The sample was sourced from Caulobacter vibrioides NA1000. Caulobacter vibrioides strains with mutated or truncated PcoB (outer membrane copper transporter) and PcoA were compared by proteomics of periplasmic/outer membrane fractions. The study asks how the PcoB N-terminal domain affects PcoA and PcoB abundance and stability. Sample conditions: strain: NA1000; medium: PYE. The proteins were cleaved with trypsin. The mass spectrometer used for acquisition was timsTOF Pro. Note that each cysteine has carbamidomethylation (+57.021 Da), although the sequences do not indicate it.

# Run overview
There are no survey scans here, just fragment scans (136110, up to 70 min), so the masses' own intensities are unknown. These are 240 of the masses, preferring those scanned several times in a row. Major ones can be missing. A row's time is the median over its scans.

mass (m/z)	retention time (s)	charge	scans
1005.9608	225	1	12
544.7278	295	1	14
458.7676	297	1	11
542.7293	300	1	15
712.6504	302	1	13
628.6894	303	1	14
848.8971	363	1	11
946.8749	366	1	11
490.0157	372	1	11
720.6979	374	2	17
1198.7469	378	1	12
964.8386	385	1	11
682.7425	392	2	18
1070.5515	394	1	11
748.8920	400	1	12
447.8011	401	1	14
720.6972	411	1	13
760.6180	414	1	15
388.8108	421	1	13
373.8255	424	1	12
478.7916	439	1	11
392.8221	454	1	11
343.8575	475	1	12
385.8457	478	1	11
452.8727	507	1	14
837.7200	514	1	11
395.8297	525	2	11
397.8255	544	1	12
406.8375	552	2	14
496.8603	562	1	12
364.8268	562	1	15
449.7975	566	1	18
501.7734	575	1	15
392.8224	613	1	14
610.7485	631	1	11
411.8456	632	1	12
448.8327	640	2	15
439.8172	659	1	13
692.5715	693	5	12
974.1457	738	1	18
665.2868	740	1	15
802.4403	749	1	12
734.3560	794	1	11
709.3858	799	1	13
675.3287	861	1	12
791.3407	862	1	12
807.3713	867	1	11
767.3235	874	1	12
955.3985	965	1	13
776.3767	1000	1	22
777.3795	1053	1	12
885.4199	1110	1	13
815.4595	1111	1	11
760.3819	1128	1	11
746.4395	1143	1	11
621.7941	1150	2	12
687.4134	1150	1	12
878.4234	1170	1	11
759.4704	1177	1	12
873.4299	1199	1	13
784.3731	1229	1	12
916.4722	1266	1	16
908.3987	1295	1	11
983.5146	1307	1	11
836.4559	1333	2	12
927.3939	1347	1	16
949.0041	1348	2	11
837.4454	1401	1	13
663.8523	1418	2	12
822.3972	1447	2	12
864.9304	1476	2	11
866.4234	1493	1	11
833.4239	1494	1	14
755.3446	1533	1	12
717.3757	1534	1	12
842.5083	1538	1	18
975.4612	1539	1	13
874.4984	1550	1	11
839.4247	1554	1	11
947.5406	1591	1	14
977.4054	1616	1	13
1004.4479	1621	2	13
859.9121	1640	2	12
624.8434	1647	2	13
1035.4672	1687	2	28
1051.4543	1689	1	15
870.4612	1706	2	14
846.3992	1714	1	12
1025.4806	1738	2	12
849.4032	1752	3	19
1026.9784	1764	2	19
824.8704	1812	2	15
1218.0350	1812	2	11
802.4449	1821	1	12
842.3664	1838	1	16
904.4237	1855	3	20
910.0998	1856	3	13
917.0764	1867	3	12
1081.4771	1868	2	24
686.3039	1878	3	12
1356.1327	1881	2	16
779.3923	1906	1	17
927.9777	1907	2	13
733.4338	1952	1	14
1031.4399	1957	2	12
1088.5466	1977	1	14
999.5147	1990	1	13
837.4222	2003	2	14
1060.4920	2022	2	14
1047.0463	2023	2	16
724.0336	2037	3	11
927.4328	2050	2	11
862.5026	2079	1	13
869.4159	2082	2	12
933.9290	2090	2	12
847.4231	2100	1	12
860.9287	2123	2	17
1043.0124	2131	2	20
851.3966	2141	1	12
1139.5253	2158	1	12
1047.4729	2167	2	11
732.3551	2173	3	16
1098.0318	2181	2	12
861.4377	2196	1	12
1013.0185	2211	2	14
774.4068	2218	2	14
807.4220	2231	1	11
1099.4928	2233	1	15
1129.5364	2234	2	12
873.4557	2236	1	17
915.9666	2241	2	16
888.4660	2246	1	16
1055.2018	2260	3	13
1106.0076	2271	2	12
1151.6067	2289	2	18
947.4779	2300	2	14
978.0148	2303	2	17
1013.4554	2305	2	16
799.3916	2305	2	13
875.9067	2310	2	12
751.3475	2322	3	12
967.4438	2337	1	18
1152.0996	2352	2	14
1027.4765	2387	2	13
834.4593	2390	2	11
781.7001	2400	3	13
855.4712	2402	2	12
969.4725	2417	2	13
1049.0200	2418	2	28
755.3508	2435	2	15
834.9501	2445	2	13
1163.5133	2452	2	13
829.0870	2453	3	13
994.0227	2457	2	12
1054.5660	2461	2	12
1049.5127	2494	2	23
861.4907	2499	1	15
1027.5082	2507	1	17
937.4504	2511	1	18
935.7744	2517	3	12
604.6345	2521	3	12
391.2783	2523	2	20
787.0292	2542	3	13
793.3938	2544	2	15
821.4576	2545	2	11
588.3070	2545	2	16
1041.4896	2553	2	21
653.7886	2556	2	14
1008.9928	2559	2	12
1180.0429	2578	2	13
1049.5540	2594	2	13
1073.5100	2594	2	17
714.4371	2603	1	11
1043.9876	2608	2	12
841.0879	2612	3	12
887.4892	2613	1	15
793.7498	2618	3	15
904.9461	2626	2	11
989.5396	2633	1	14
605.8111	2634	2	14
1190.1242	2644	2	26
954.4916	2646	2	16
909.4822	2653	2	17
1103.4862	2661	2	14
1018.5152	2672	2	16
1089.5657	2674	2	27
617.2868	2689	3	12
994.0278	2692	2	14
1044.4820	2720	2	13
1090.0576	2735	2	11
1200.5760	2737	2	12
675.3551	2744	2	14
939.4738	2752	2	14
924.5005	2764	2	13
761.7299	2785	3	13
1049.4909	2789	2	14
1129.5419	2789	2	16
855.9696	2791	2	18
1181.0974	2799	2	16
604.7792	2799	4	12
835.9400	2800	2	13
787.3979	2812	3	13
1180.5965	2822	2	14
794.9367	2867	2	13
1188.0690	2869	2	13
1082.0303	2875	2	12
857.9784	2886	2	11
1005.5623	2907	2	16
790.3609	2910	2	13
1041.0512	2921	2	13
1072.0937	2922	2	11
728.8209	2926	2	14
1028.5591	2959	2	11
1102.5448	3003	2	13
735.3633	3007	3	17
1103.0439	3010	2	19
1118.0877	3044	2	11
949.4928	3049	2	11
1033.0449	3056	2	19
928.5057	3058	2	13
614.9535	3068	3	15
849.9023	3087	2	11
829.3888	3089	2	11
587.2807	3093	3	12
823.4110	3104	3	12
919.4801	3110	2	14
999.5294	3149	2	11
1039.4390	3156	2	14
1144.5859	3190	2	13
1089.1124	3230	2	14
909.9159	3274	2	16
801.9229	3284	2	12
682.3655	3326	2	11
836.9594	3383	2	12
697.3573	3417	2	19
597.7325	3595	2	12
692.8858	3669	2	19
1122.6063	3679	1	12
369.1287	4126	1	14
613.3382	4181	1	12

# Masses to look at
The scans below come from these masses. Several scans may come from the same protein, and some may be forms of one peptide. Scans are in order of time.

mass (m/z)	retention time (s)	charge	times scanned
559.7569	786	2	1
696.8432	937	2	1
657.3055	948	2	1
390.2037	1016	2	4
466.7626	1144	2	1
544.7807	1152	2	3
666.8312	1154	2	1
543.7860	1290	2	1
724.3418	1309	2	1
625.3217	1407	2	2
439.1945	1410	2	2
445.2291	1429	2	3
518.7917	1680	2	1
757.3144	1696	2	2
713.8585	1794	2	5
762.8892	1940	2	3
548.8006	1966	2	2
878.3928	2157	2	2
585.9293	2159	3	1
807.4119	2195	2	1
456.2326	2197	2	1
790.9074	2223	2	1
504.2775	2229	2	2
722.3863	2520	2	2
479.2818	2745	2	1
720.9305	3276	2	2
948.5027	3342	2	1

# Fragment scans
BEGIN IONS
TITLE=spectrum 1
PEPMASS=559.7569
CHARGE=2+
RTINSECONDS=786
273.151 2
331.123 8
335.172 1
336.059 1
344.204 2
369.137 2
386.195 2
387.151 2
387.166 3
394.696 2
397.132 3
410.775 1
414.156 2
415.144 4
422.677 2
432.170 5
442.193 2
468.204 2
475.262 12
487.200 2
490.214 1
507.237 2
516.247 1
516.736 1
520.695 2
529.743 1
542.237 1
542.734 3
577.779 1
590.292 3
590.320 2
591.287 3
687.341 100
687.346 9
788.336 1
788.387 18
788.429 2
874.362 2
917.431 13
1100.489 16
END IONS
Peaks accounted for: {"b3+": 331.123, "y7-H2O++": 335.172, "y8++": 394.696, "b4-H2O+": 414.156, "b4-NH3+": 415.144, "b4+": 432.170, "int(NETP)": 442.193, "y5+": 475.262, "y10-H2O++": 507.237, "y10++": 516.247, "y6+": 590.292, "y7+": 687.341, "y8+": 788.387, "y9+": 917.431}
Candidate: SNETPDSAAAR - secure
Source protein: Cell division protein FtsX (ftsX, A0A0H3C8Q6)

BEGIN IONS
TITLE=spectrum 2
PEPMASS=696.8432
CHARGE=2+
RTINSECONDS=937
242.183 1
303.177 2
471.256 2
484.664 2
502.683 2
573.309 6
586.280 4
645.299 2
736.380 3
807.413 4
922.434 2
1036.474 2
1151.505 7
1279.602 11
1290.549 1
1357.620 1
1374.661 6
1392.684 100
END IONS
Peaks accounted for: {"b2+": 242.183, "y2+": 303.177, "b4+": 471.256, "y5+": 573.309, "b5+": 586.280, "y6+": 736.380, "y7+": 807.413, "y8+": 922.434, "y9+": 1036.474, "y10+": 1151.505, "y11+": 1279.602, "precursor+": 1392.684}
Candidate: IKDNDAYGNVQR - secure
Source protein: Zinc metalloprotease (CCNA_03619, A0A0H3CCN8)

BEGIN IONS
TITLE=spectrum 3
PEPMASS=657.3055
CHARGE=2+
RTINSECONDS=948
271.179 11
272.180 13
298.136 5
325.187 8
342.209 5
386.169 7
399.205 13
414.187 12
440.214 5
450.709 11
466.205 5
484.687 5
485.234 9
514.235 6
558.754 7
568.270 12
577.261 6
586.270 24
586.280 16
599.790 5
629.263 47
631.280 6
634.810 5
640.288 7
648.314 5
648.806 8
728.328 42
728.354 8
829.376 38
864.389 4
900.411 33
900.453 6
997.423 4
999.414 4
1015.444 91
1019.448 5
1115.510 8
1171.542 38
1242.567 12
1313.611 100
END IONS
Peaks accounted for: {"y3+": 399.205, "y8++": 450.709, "b6+": 485.234, "y4+": 514.235, "b7-H2O+": 568.270, "y11-H2O++": 577.261, "y11++": 586.270, "b7+": 586.280, "y5+": 629.263, "y6+": 728.328, "y7+": 829.376, "y8+": 900.411, "y9-H2O+": 997.423, "y9+": 1015.444, "y11+": 1171.542, "y12+": 1242.567, "precursor+": 1313.611}
Candidate: AAGVDATVDDHSR - secure
Source protein: Cell division protein FtsX (ftsX, A0A0H3C8Q6)

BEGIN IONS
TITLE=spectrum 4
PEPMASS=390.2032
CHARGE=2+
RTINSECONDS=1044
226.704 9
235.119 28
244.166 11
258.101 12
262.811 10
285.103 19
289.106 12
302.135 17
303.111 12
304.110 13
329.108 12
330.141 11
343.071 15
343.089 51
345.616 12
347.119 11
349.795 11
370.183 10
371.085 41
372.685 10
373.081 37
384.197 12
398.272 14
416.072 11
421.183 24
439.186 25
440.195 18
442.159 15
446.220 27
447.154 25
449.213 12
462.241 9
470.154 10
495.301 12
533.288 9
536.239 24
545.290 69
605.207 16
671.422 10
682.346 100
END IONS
Peaks accounted for: {"b2+": 235.119, "y2+": 244.166, "int(VDS)": 302.135, "y4+": 446.220, "b4+": 449.213, "b5+": 536.239, "y5+": 545.290, "y6+": 682.346}
Candidate: PHVDSPK - secure
Source protein: Glutamine synthetase (glnA, A0A0H3C9D7)

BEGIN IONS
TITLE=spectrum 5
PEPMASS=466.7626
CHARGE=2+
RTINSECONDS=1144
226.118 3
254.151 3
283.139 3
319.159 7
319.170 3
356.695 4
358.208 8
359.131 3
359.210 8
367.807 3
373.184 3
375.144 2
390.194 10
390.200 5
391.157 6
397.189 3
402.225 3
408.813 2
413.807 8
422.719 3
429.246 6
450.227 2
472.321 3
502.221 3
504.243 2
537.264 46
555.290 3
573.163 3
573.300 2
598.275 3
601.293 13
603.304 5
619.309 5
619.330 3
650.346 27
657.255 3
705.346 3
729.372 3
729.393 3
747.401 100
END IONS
Peaks accounted for: {"y3+": 319.159, "int(PLF)": 358.208, "y4+": 390.200, "int(FAGD)": 391.157, "y8-H2O++": 429.246, "y5+": 537.264, "int(PLFAGD)": 601.293, "y6+": 650.346, "y7-H2O+": 729.393, "y7+": 747.401}
Candidate: GKPLFAGDK - secure
Source protein: Glutamine synthetase (glnA, A0A0H3C9D7)

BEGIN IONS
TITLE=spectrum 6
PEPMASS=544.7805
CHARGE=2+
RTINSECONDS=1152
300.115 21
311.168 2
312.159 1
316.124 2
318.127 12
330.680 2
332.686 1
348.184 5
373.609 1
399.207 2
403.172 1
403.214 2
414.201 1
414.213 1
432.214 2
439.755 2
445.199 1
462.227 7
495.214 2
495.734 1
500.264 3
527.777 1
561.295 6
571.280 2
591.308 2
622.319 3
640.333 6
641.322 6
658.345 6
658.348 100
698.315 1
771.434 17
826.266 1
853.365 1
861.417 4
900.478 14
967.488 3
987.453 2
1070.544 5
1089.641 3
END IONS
Peaks accounted for: {"b3-H2O+": 300.115, "int(PVN)": 311.168, "int(NSN)": 316.124, "b3+": 318.127, "y3+": 348.184, "y4-NH3+": 445.199, "y4+": 462.227, "y5+": 561.295, "y6-H2O+": 640.333, "y6-NH3+": 641.322, "y6+": 658.348, "y7+": 771.434, "y8+": 900.478}
Candidate: STELPVNSNK - secure
Source protein: Glutamine synthetase (glnA, A0A0H3C9D7)

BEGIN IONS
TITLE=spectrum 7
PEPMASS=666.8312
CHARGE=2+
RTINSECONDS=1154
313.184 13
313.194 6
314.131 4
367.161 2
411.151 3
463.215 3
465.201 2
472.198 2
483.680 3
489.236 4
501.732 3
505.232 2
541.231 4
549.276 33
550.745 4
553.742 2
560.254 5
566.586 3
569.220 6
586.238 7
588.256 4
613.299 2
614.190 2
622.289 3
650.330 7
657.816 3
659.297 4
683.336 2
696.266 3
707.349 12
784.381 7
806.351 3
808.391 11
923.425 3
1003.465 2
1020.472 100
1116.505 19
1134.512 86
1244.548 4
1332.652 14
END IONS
Peaks accounted for: {"b3+": 313.184, "int(PDT)": 314.131, "y9-H2O++": 501.732, "y4+": 549.276, "y5+": 650.330, "precursor-H2O++": 657.816, "b7+": 683.336, "y6+": 707.349, "b8+": 784.381, "y7+": 808.391, "y8+": 923.425, "y9+": 1020.472, "y10-H2O+": 1116.505, "y10+": 1134.512, "precursor+": 1332.652}
Candidate: VVNPDTGTPYNR - secure
Source protein: Glutamine synthetase (glnA, A0A0H3C9D7)

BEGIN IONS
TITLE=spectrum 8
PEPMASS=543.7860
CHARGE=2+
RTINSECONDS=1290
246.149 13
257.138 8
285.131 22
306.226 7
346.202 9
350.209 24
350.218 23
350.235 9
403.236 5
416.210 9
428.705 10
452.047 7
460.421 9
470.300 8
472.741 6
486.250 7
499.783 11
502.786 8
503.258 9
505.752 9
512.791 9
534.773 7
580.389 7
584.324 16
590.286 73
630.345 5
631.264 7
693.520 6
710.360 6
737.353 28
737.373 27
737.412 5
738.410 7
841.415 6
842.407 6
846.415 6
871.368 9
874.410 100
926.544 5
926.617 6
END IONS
Peaks accounted for: {"int(HF-CO)": 257.138, "int(HF)": 285.131, "b3+": 350.218, "y8-H2O++": 428.705, "y5+": 503.258, "precursor-H2O++": 534.773, "y6+": 590.286, "y7+": 737.353, "b8+": 841.415, "y8+": 874.410}
Candidate: VLHFSGAEAR - secure
Source protein: Cell division protein FtsX (ftsX, A0A0H3C8Q6)

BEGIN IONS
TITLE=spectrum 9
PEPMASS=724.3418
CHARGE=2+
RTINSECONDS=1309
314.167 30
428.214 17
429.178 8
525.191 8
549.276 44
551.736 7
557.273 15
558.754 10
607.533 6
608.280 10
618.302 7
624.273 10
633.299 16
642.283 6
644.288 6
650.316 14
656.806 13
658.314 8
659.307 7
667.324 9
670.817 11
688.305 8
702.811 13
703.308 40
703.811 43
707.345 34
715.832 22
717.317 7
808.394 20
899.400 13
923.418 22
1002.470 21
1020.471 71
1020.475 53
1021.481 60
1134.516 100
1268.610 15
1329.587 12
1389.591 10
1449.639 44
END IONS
Against scan 7, this peptide measures about 115.02 Da heavier. Recurring here: that scan's y4+, y5+, y6+, y7+, y8+, y9+ and y10+. Moved by the same mass: scan 7's b3+ to 428.214 (b4+ here), b8+ to 899.400 (b9+ here).
Peaks accounted for: {"b3+": 314.167, "b4+": 428.214, "y4+": 549.276, "y10-H2O++": 558.754, "y11-H2O++": 608.280, "y5-NH3+": 633.299, "y5+": 650.316, "y12-NH3++": 658.314, "y6+": 707.345, "precursor-NH3++": 715.832, "y7+": 808.394, "b9+": 899.400, "y8+": 923.418, "y9-H2O+": 1002.470, "y9+": 1020.475, "y9+ isotope": 1021.481, "y10+": 1134.516}
Candidate: DVVNPDTGTPYNR - secure
Source protein: Glutamine synthetase (glnA, A0A0H3C9D7)

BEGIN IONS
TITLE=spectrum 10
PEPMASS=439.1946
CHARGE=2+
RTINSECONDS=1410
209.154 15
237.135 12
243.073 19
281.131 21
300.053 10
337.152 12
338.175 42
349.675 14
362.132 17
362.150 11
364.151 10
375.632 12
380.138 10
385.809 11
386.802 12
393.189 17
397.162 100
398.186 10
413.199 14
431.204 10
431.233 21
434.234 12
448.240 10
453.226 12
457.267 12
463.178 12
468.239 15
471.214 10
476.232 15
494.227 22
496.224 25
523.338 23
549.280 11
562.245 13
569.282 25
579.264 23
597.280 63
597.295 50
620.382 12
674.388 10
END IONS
Peaks accounted for: {"y3-H2O+": 364.151, "b3-NH3+": 380.138, "b3+": 397.162, "a4+": 468.239, "b4+": 496.224, "b5-H2O+": 579.264, "b5+": 597.280}
Candidate: MQHVTFD - favoured
Source protein: Glutamine synthetase (glnA, A0A0H3C9D7), if the peptide is right

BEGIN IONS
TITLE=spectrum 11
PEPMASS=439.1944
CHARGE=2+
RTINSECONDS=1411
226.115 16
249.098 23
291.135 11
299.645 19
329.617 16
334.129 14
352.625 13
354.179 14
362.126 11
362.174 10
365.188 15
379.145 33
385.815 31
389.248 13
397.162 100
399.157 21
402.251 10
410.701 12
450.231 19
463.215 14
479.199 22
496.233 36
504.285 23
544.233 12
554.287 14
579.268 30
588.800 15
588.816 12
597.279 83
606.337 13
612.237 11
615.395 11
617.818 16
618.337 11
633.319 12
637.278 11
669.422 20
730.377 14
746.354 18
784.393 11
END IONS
Peaks accounted for: {"b3+": 397.162, "y4-H2O+": 463.215, "b4-NH3+": 479.199, "b4+": 496.233, "b5-H2O+": 579.268, "b5+": 597.279, "y6+": 746.354}
Candidate: MQHVTFD - probable
Source protein: Glutamine synthetase (glnA, A0A0H3C9D7)

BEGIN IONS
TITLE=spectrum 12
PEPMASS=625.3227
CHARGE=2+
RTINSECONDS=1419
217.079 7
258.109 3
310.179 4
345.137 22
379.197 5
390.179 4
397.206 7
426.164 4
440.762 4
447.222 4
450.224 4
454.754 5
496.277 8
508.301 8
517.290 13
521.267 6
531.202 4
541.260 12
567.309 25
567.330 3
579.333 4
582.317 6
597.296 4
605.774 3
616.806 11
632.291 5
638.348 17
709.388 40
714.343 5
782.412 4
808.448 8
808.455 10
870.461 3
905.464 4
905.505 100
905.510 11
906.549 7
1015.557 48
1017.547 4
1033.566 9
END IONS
Peaks accounted for: {"b2+": 217.079, "int(EQ)": 258.109, "y2+": 310.179, "b3+": 345.137, "y3-H2O+": 379.197, "y3+": 397.206, "y4+": 496.277, "y10++": 517.290, "b5+": 541.260, "y5+": 567.309, "precursor-NH3++": 616.806, "y6+": 638.348, "y7+": 709.388, "y8+": 808.455, "y9+": 905.510, "y10-H2O+": 1015.557, "y10+": 1033.566}
Candidate: SEQPVAAAVSYK - secure
Source protein: Flagellar hook protein FlgE (flgE, P35806)

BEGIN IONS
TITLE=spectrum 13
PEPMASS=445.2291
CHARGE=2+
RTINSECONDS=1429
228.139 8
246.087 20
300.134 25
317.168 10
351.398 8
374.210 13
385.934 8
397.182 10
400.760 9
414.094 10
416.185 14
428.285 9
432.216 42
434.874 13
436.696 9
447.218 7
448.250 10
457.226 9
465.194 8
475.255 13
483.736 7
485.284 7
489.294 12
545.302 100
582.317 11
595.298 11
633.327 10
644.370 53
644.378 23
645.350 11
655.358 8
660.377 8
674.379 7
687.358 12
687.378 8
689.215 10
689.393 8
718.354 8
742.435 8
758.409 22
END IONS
Peaks accounted for: {"b2+": 246.087, "a3+": 317.168, "y4+": 432.216, "y5+": 545.302, "y6+": 644.370, "y7+": 758.409}
Candidate: MNVLGAER - secure
Source protein: Acyl-CoA dehydrogenase (CCNA_00726, A0A0H3C5E8)

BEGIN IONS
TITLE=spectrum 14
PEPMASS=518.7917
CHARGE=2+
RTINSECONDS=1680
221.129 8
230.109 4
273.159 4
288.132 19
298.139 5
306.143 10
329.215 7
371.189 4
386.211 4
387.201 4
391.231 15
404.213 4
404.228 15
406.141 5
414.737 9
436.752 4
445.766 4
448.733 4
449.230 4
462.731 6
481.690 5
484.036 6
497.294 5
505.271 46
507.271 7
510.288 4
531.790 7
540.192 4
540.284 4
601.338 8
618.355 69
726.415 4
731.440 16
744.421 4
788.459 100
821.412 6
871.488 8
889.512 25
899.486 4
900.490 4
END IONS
Peaks accounted for: {"a2+": 221.129, "b3-H2O+": 288.132, "b3+": 306.143, "y3-H2O+": 386.211, "y3-NH3+": 387.201, "y3+": 404.228, "y4+": 505.271, "y5+": 618.355, "y6+": 731.440, "y7+": 788.459, "y8-H2O+": 871.488, "y8+": 889.512}
Candidate: FTGLITTQR - secure
Source protein: Flagellar hook protein FlgE (flgE, P35806)

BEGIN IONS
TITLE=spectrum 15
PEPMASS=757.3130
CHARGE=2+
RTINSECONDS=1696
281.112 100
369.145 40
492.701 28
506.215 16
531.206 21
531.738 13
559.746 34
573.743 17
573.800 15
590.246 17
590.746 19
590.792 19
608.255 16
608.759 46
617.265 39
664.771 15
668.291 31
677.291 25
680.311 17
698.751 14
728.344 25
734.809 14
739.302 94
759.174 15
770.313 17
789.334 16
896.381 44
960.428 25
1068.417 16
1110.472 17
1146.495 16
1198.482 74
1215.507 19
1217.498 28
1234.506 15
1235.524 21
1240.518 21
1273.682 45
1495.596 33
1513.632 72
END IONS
Peaks accounted for: {"y2+": 281.112, "y4+": 531.206, "b10++": 573.743, "b11-H2O++": 608.255, "b11++": 617.265, "b6+": 680.311, "b8+": 896.381, "y9+": 1068.417, "b10+": 1146.495, "b11-H2O+": 1215.507, "y11+": 1240.518}
Candidate: WSTAPHDTSYSFD - secure
Source protein: Glutamine synthetase (glnA, A0A0H3C9D7)

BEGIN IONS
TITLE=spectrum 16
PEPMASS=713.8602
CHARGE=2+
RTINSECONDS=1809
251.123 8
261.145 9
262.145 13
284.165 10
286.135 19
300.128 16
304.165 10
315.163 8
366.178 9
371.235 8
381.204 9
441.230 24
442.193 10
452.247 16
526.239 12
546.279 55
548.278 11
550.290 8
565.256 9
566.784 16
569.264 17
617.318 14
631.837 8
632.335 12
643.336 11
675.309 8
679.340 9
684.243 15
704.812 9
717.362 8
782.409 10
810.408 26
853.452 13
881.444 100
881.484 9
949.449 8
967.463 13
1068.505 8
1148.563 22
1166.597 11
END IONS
Peaks accounted for: {"y2+": 261.145, "b4-H2O+": 366.178, "y5+": 546.279, "b7+": 569.264, "y6+": 617.318, "b10+": 810.408, "a11+": 853.452, "b11+": 881.444, "b14-H2O+": 1148.563, "b14+": 1166.597}
Candidate: APSQGGAGALAPSTLE - probable
Source protein: Flagellar hook protein FlgE (flgE, P35806)

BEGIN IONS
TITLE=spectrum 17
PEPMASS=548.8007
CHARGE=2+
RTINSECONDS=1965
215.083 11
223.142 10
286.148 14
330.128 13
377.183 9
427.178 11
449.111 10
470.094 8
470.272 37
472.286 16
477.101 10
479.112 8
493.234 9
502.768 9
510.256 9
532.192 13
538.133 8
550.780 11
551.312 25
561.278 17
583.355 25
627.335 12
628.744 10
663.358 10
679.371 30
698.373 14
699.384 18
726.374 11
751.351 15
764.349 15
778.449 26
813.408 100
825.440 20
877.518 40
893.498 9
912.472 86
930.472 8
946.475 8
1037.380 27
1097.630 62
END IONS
Peaks accounted for: {"int(VDD)": 330.128, "y4+": 470.272, "y5+": 583.355, "b6+": 627.335, "y6+": 698.373, "y7+": 813.408, "b8+": 825.440, "y8+": 912.472}
Candidate: ALVDDLPTPR - secure
Source protein: Cell division protein FtsX (ftsX, A0A0H3C8Q6)

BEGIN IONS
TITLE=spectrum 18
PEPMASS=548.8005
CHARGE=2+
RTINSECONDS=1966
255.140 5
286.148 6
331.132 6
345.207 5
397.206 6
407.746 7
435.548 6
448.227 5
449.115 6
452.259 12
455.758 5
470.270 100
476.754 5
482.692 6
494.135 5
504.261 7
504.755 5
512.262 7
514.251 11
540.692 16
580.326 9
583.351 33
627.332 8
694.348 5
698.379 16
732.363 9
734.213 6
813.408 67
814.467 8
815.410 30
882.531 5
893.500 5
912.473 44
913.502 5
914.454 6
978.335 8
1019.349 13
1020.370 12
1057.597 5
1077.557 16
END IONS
Same precursor as scan 17 and at about the same time. The peaks in common include scan 17's b6+, y4+, y5+, y6+, y7+ and y8+.
Peaks accounted for: {"y8-NH3++": 448.227, "y4-H2O+": 452.259, "y4+": 470.270, "b5+": 514.251, "y5+": 583.351, "b6+": 627.332, "y6+": 698.379, "y7+": 813.408, "y8+": 912.473}
Candidate: ALVDDLPTPR - secure
Source protein: Cell division protein FtsX (ftsX, A0A0H3C8Q6)

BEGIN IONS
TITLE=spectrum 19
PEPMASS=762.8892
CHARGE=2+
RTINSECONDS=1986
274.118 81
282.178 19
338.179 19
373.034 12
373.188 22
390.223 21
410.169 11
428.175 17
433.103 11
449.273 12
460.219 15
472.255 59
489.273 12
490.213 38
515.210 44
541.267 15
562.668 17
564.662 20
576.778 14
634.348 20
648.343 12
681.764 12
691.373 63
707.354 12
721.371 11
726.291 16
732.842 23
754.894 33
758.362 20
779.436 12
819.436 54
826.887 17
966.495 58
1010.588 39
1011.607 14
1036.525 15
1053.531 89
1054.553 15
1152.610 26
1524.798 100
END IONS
Peaks accounted for: {"b2+": 274.118, "b3+": 373.188, "b4+": 472.255, "b5-H2O+": 541.267, "y6+": 634.348, "y7+": 691.373, "y8+": 819.436, "y9+": 966.495, "y10+": 1053.531, "y11+": 1152.610}
Candidate: ICVVSFQGSTVTAR - secure
Source protein: DUF1800 domain-containing protein (CCNA_02497, A0A0H3CAT6)

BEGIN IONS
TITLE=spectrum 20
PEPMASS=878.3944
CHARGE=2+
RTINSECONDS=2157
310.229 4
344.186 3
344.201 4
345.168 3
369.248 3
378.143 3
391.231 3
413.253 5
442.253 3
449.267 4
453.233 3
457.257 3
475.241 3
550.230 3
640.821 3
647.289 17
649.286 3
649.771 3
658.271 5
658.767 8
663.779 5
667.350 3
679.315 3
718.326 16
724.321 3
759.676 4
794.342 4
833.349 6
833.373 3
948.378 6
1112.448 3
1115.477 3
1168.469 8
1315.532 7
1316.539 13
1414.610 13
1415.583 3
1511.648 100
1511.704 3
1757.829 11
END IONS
Peaks accounted for: {"y5+": 550.230, "y6+": 647.289, "y12++": 658.271, "y7+": 718.326, "y8+": 833.349, "y9+": 948.378, "y11+": 1168.469, "y12+": 1315.532, "y13+": 1414.610, "y14+": 1511.648}
Candidate: MLPVFGYDDAPHGHAE - secure
Source protein: Acyl-CoA dehydrogenase (CCNA_00726, A0A0H3C5E8)

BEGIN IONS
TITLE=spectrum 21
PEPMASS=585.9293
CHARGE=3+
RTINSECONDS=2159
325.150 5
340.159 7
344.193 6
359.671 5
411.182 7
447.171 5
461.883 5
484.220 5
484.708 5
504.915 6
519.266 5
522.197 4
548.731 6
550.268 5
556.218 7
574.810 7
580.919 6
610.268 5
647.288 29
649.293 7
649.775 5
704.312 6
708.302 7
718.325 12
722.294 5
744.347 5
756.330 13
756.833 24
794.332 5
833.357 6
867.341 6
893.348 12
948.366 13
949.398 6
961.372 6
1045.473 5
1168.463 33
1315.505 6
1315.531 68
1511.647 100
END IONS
The same neutral mass as scan 20, at another charge and at about the same time. Recurring here: that scan's y6+, y7+, y8+, y9+, y11+, y12+ and y14+.
Peaks accounted for: {"int(PVF)": 344.193, "y7++": 359.671, "y10++": 556.218, "y6+": 647.288, "y7+": 718.325, "y14++": 756.330, "y14++ isotope": 756.833, "y8+": 833.357, "y9+": 948.366, "y11+": 1168.463, "y12+": 1315.531, "y14+": 1511.647}
Candidate: MLPVFGYDDAPHGHAE - secure
Source protein: Acyl-CoA dehydrogenase (CCNA_00726, A0A0H3C5E8)

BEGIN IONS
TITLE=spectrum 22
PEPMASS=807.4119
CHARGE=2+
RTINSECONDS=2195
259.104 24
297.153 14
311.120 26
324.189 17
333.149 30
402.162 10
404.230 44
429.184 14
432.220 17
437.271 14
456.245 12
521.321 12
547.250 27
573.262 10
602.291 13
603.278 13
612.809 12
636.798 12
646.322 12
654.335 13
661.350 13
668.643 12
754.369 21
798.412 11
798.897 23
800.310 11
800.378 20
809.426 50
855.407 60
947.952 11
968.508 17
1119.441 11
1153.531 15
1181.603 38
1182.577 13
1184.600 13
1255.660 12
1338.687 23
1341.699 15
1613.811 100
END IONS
Peaks accounted for: {"b2-NH3+": 259.104, "a4+": 404.230, "b4+": 432.220, "b5+": 547.250, "b6+": 646.322, "y7+": 754.369, "precursor-H2O++": 798.412, "precursor-NH3++": 798.897, "y8+": 855.407, "y9+": 968.508, "y11+": 1182.577, "y13+": 1338.687, "precursor+": 1613.811}
Candidate: FQGVDVLTTASYANK - probable
Source protein: DUF1800 domain-containing protein (CCNA_02497, A0A0H3CAT6)

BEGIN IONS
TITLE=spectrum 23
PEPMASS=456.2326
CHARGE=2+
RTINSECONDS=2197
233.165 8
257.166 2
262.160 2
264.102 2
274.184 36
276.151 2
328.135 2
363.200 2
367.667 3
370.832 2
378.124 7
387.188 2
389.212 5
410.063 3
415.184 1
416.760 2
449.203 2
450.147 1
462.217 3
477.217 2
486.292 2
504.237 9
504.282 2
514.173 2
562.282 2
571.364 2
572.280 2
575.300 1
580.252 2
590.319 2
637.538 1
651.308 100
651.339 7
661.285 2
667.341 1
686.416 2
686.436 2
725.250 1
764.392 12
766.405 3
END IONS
Peaks accounted for: {"a2+": 233.165, "y2+": 274.184, "int(FDD)": 378.124, "y3+": 389.212, "y4+": 504.237, "y5+": 651.308, "y6+": 764.392}
Candidate: FIFDDVR - secure
Source protein: Glutamine synthetase (glnA, A0A0H3C9D7)

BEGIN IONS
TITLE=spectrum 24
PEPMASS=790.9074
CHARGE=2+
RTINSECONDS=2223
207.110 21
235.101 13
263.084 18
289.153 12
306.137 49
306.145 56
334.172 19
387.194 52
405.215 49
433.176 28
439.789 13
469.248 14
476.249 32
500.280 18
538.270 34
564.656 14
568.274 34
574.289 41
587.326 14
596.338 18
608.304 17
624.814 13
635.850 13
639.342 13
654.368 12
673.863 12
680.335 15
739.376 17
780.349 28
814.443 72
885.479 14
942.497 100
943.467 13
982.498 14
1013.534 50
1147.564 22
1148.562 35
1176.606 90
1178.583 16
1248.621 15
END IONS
Peaks accounted for: {"a2+": 207.110, "b3+": 306.145, "y3+": 387.194, "b4+": 405.215, "y4+": 500.280, "b5+": 568.274, "y5+": 587.326, "y14++": 673.863, "y8+": 814.443, "y9+": 885.479, "y10+": 942.497, "y11+": 1013.534, "y12+": 1176.606}
Candidate: AYAVYAGAGGLSLPDR - secure
Source protein: Zinc metalloprotease (CCNA_03619, A0A0H3CCN8)

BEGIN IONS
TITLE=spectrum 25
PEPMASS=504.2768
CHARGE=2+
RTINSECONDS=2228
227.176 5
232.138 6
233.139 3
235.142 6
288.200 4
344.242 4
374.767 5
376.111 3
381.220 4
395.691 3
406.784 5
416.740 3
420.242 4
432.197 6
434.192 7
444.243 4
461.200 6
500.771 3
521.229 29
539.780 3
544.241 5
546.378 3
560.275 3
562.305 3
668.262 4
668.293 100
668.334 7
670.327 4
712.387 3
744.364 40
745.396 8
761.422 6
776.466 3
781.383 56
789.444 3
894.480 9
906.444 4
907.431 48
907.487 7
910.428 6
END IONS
Peaks accounted for: {"b2+": 227.176, "y2+": 232.138, "y4+": 434.192, "y5+": 521.229, "y6+": 668.293, "y7+": 781.383, "y8+": 894.480}
Candidate: LLIFSSDGR - secure
Source protein: DNA topoisomerase 4 subunit A (parC, O54478)

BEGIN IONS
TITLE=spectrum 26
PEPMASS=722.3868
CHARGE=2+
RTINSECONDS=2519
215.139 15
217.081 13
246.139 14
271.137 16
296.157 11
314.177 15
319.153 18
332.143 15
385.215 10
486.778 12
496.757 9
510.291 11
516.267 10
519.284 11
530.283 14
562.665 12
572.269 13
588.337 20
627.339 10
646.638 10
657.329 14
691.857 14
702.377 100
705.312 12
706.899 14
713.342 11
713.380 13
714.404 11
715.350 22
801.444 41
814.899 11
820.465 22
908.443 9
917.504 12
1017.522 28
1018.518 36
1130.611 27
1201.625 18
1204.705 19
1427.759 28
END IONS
Peaks accounted for: {"a2+": 215.139, "int(TD)": 217.081, "b3-H2O+": 296.157, "b3+": 314.177, "b5-H2O+": 510.291, "y6+": 588.337, "y7+": 702.377, "precursor-H2O++": 713.380, "y8+": 801.444, "y10+": 1017.522, "y11+": 1130.611, "y12+": 1201.625}
Candidate: ELALTDVNGLVDGK - probable
Source protein: DUF1800 domain-containing protein (CCNA_02497, A0A0H3CAT6)

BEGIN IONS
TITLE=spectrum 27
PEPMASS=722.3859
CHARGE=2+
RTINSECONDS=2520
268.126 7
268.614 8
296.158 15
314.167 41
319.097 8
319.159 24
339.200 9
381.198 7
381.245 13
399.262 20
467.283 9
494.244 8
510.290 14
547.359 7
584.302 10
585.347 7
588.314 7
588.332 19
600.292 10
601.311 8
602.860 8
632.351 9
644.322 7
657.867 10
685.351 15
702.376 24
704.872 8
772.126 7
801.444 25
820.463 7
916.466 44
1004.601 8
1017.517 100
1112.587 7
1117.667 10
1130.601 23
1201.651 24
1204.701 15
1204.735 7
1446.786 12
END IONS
Same precursor as scan 26 and at about the same time. Recurring here: that scan's y6+, y7+, y8+, y10+, y11+ and y12+.
Peaks accounted for: {"b3-H2O+": 296.158, "b3+": 314.167, "y3+": 319.159, "b5-H2O+": 510.290, "y6+": 588.332, "y13++": 657.867, "y7-NH3+": 685.351, "y7+": 702.376, "y8+": 801.444, "y9+": 916.466, "y10+": 1017.517, "y11-H2O+": 1112.587, "y11+": 1130.601, "y12+": 1201.651}
Candidate: ELALTDVNGLVDGK - secure
Source protein: DUF1800 domain-containing protein (CCNA_02497, A0A0H3CAT6)

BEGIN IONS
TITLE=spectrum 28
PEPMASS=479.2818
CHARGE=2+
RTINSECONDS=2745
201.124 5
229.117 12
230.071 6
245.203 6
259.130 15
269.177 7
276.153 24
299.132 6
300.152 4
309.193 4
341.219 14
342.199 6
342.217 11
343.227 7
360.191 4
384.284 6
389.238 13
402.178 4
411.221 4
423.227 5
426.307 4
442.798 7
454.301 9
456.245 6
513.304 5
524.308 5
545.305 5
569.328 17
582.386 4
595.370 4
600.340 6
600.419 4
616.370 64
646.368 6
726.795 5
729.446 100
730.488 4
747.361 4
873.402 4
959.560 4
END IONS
Peaks accounted for: {"a2+": 201.124, "b2+": 229.117, "y2-NH3+": 259.130, "y2+": 276.153, "int(ILN)": 341.219, "b3+": 342.199, "y3+": 389.238, "int(ILNL)": 454.301, "b4+": 456.245, "b5+": 569.328, "y5+": 616.370, "y6+": 729.446}
Candidate: DILNLIKE - secure
Source protein: Glutamine synthetase (glnA, A0A0H3C9D7)

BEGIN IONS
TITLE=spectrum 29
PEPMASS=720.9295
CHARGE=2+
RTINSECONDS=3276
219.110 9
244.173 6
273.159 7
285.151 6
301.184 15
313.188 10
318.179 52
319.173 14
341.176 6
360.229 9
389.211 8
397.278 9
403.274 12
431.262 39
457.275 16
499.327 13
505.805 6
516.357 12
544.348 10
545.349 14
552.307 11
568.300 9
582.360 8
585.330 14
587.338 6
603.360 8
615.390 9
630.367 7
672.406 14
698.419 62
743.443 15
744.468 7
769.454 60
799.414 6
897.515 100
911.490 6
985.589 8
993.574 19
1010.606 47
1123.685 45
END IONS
Peaks accounted for: {"b2+": 219.110, "y3+": 301.184, "int(LQA)": 313.188, "b3+": 318.179, "int(FVL)": 360.229, "b4+": 431.262, "y5+": 457.275, "y10++": 505.805, "b5+": 544.348, "y6-NH3+": 568.300, "y6+": 585.330, "y12-NH3++": 603.360, "b6+": 672.406, "y7+": 698.419, "b7+": 743.443, "y8+": 769.454, "y9+": 897.515, "y10-NH3+": 993.574, "y10+": 1010.606, "y11+": 1123.685}
Candidate: AFVLLQAIQGVGPK - secure
Source protein: Holliday junction branch migration complex subunit RuvA (ruvA, B8H455)

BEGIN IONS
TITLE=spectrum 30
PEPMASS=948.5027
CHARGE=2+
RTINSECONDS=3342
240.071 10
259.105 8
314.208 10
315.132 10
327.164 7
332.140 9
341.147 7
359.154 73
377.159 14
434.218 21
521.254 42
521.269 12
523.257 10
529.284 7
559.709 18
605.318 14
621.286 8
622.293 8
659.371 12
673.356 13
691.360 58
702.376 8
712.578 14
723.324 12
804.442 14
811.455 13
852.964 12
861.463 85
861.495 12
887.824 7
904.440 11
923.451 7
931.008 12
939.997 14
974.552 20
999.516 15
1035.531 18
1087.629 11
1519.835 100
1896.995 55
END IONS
Peaks accounted for: {"int(SLL)": 314.208, "b4-H2O+": 359.154, "y4+": 434.218, "y5+": 521.254, "b6+": 621.286, "int(PFTSLL)": 659.371, "y7-H2O+": 673.356, "y7+": 691.360, "y8+": 804.442, "y9+": 861.463, "b9-H2O+": 904.440, "y10+": 974.552, "b10+": 1035.531, "y11+": 1087.629, "y15+": 1519.835}
Candidate: SSTTPFTSLLGLGISTDAK - secure
Source protein: Zinc metalloprotease (CCNA_03619, A0A0H3CCN8)

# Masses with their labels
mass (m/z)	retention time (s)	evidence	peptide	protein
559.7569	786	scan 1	SNETPDSAAAR	ftsX
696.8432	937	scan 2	IKDNDAYGNVQR	Zinc metalloprotease (A0A0H3CCN8)
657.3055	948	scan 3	AAGVDATVDDHSR	ftsX
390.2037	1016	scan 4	PHVDSPK	glnA
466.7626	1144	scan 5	GKPLFAGDK	glnA
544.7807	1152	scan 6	STELPVNSNK	glnA
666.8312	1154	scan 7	VVNPDTGTPYNR	glnA
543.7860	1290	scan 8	VLHFSGAEAR	ftsX
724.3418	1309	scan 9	DVVNPDTGTPYNR	glnA
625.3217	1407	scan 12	SEQPVAAAVSYK	flgE
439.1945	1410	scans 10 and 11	MQHVTFD	glnA
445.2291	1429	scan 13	MNVLGAER	Acyl-CoA dehydrogenase (A0A0H3C5E8)
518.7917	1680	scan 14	FTGLITTQR	flgE
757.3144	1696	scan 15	WSTAPHDTSYSFD	glnA
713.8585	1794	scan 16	APSQGGAGALAPSTLE	flgE
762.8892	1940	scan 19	ICVVSFQGSTVTAR	DUF1800 domain-containing protein (A0A0H3CAT6)
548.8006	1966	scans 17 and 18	ALVDDLPTPR	ftsX
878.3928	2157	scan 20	MLPVFGYDDAPHGHAE	Acyl-CoA dehydrogenase (A0A0H3C5E8)
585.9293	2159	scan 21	MLPVFGYDDAPHGHAE	Acyl-CoA dehydrogenase (A0A0H3C5E8)
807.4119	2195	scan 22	FQGVDVLTTASYANK	DUF1800 domain-containing protein (A0A0H3CAT6)
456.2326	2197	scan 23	FIFDDVR	glnA
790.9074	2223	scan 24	AYAVYAGAGGLSLPDR	Zinc metalloprotease (A0A0H3CCN8)
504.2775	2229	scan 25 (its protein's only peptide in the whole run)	LLIFSSDGR	parC (rests on one peptide)
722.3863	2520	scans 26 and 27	ELALTDVNGLVDGK	DUF1800 domain-containing protein (A0A0H3CAT6)
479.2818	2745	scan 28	DILNLIKE	glnA
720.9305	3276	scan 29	AFVLLQAIQGVGPK	ruvA
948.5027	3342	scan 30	SSTTPFTSLLGLGISTDAK	Zinc metalloprotease (A0A0H3CCN8)

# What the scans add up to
- Scans 1, 3, 8, 17 and 18: 4 peptides of Cell division protein FtsX (ftsX, A0A0H3C8Q6). These scans cover residues 70-80, 114-123, 146-158 and 206-215 of its 297 residues.
- Scans 2, 24 and 30: 3 peptides of Zinc metalloprotease (CCNA_03619, A0A0H3CCN8). These scans cover residues 179-197, 201-216 and 461-472 of its 706 residues.
- Scans 4, 5, 6, 7, 9, 11, 15, 23 and 28: 9 peptides of Glutamine synthetase (glnA, A0A0H3C9D7). These scans cover residues 6-13, 30-36, 92-104, 135-164, 279-287 and 347-353 of its 469 residues. Scan 10 may belong here too.
- Scans 12, 14 and 16: 3 peptides of Flagellar hook protein FlgE (flgE, P35806). These scans cover residues 179-190, 534-549 and 559-567 of its 591 residues.
- Scans 13, 20 and 21: 2 peptides of Acyl-CoA dehydrogenase (CCNA_00726, A0A0H3C5E8). These scans cover residues 35-42 and 226-241 of its 435 residues.
- Scans 19, 22, 26 and 27: 3 peptides of DUF1800 domain-containing protein (CCNA_02497, A0A0H3CAT6). These scans cover residues 156-169, 487-501 and 523-536 of its 601 residues.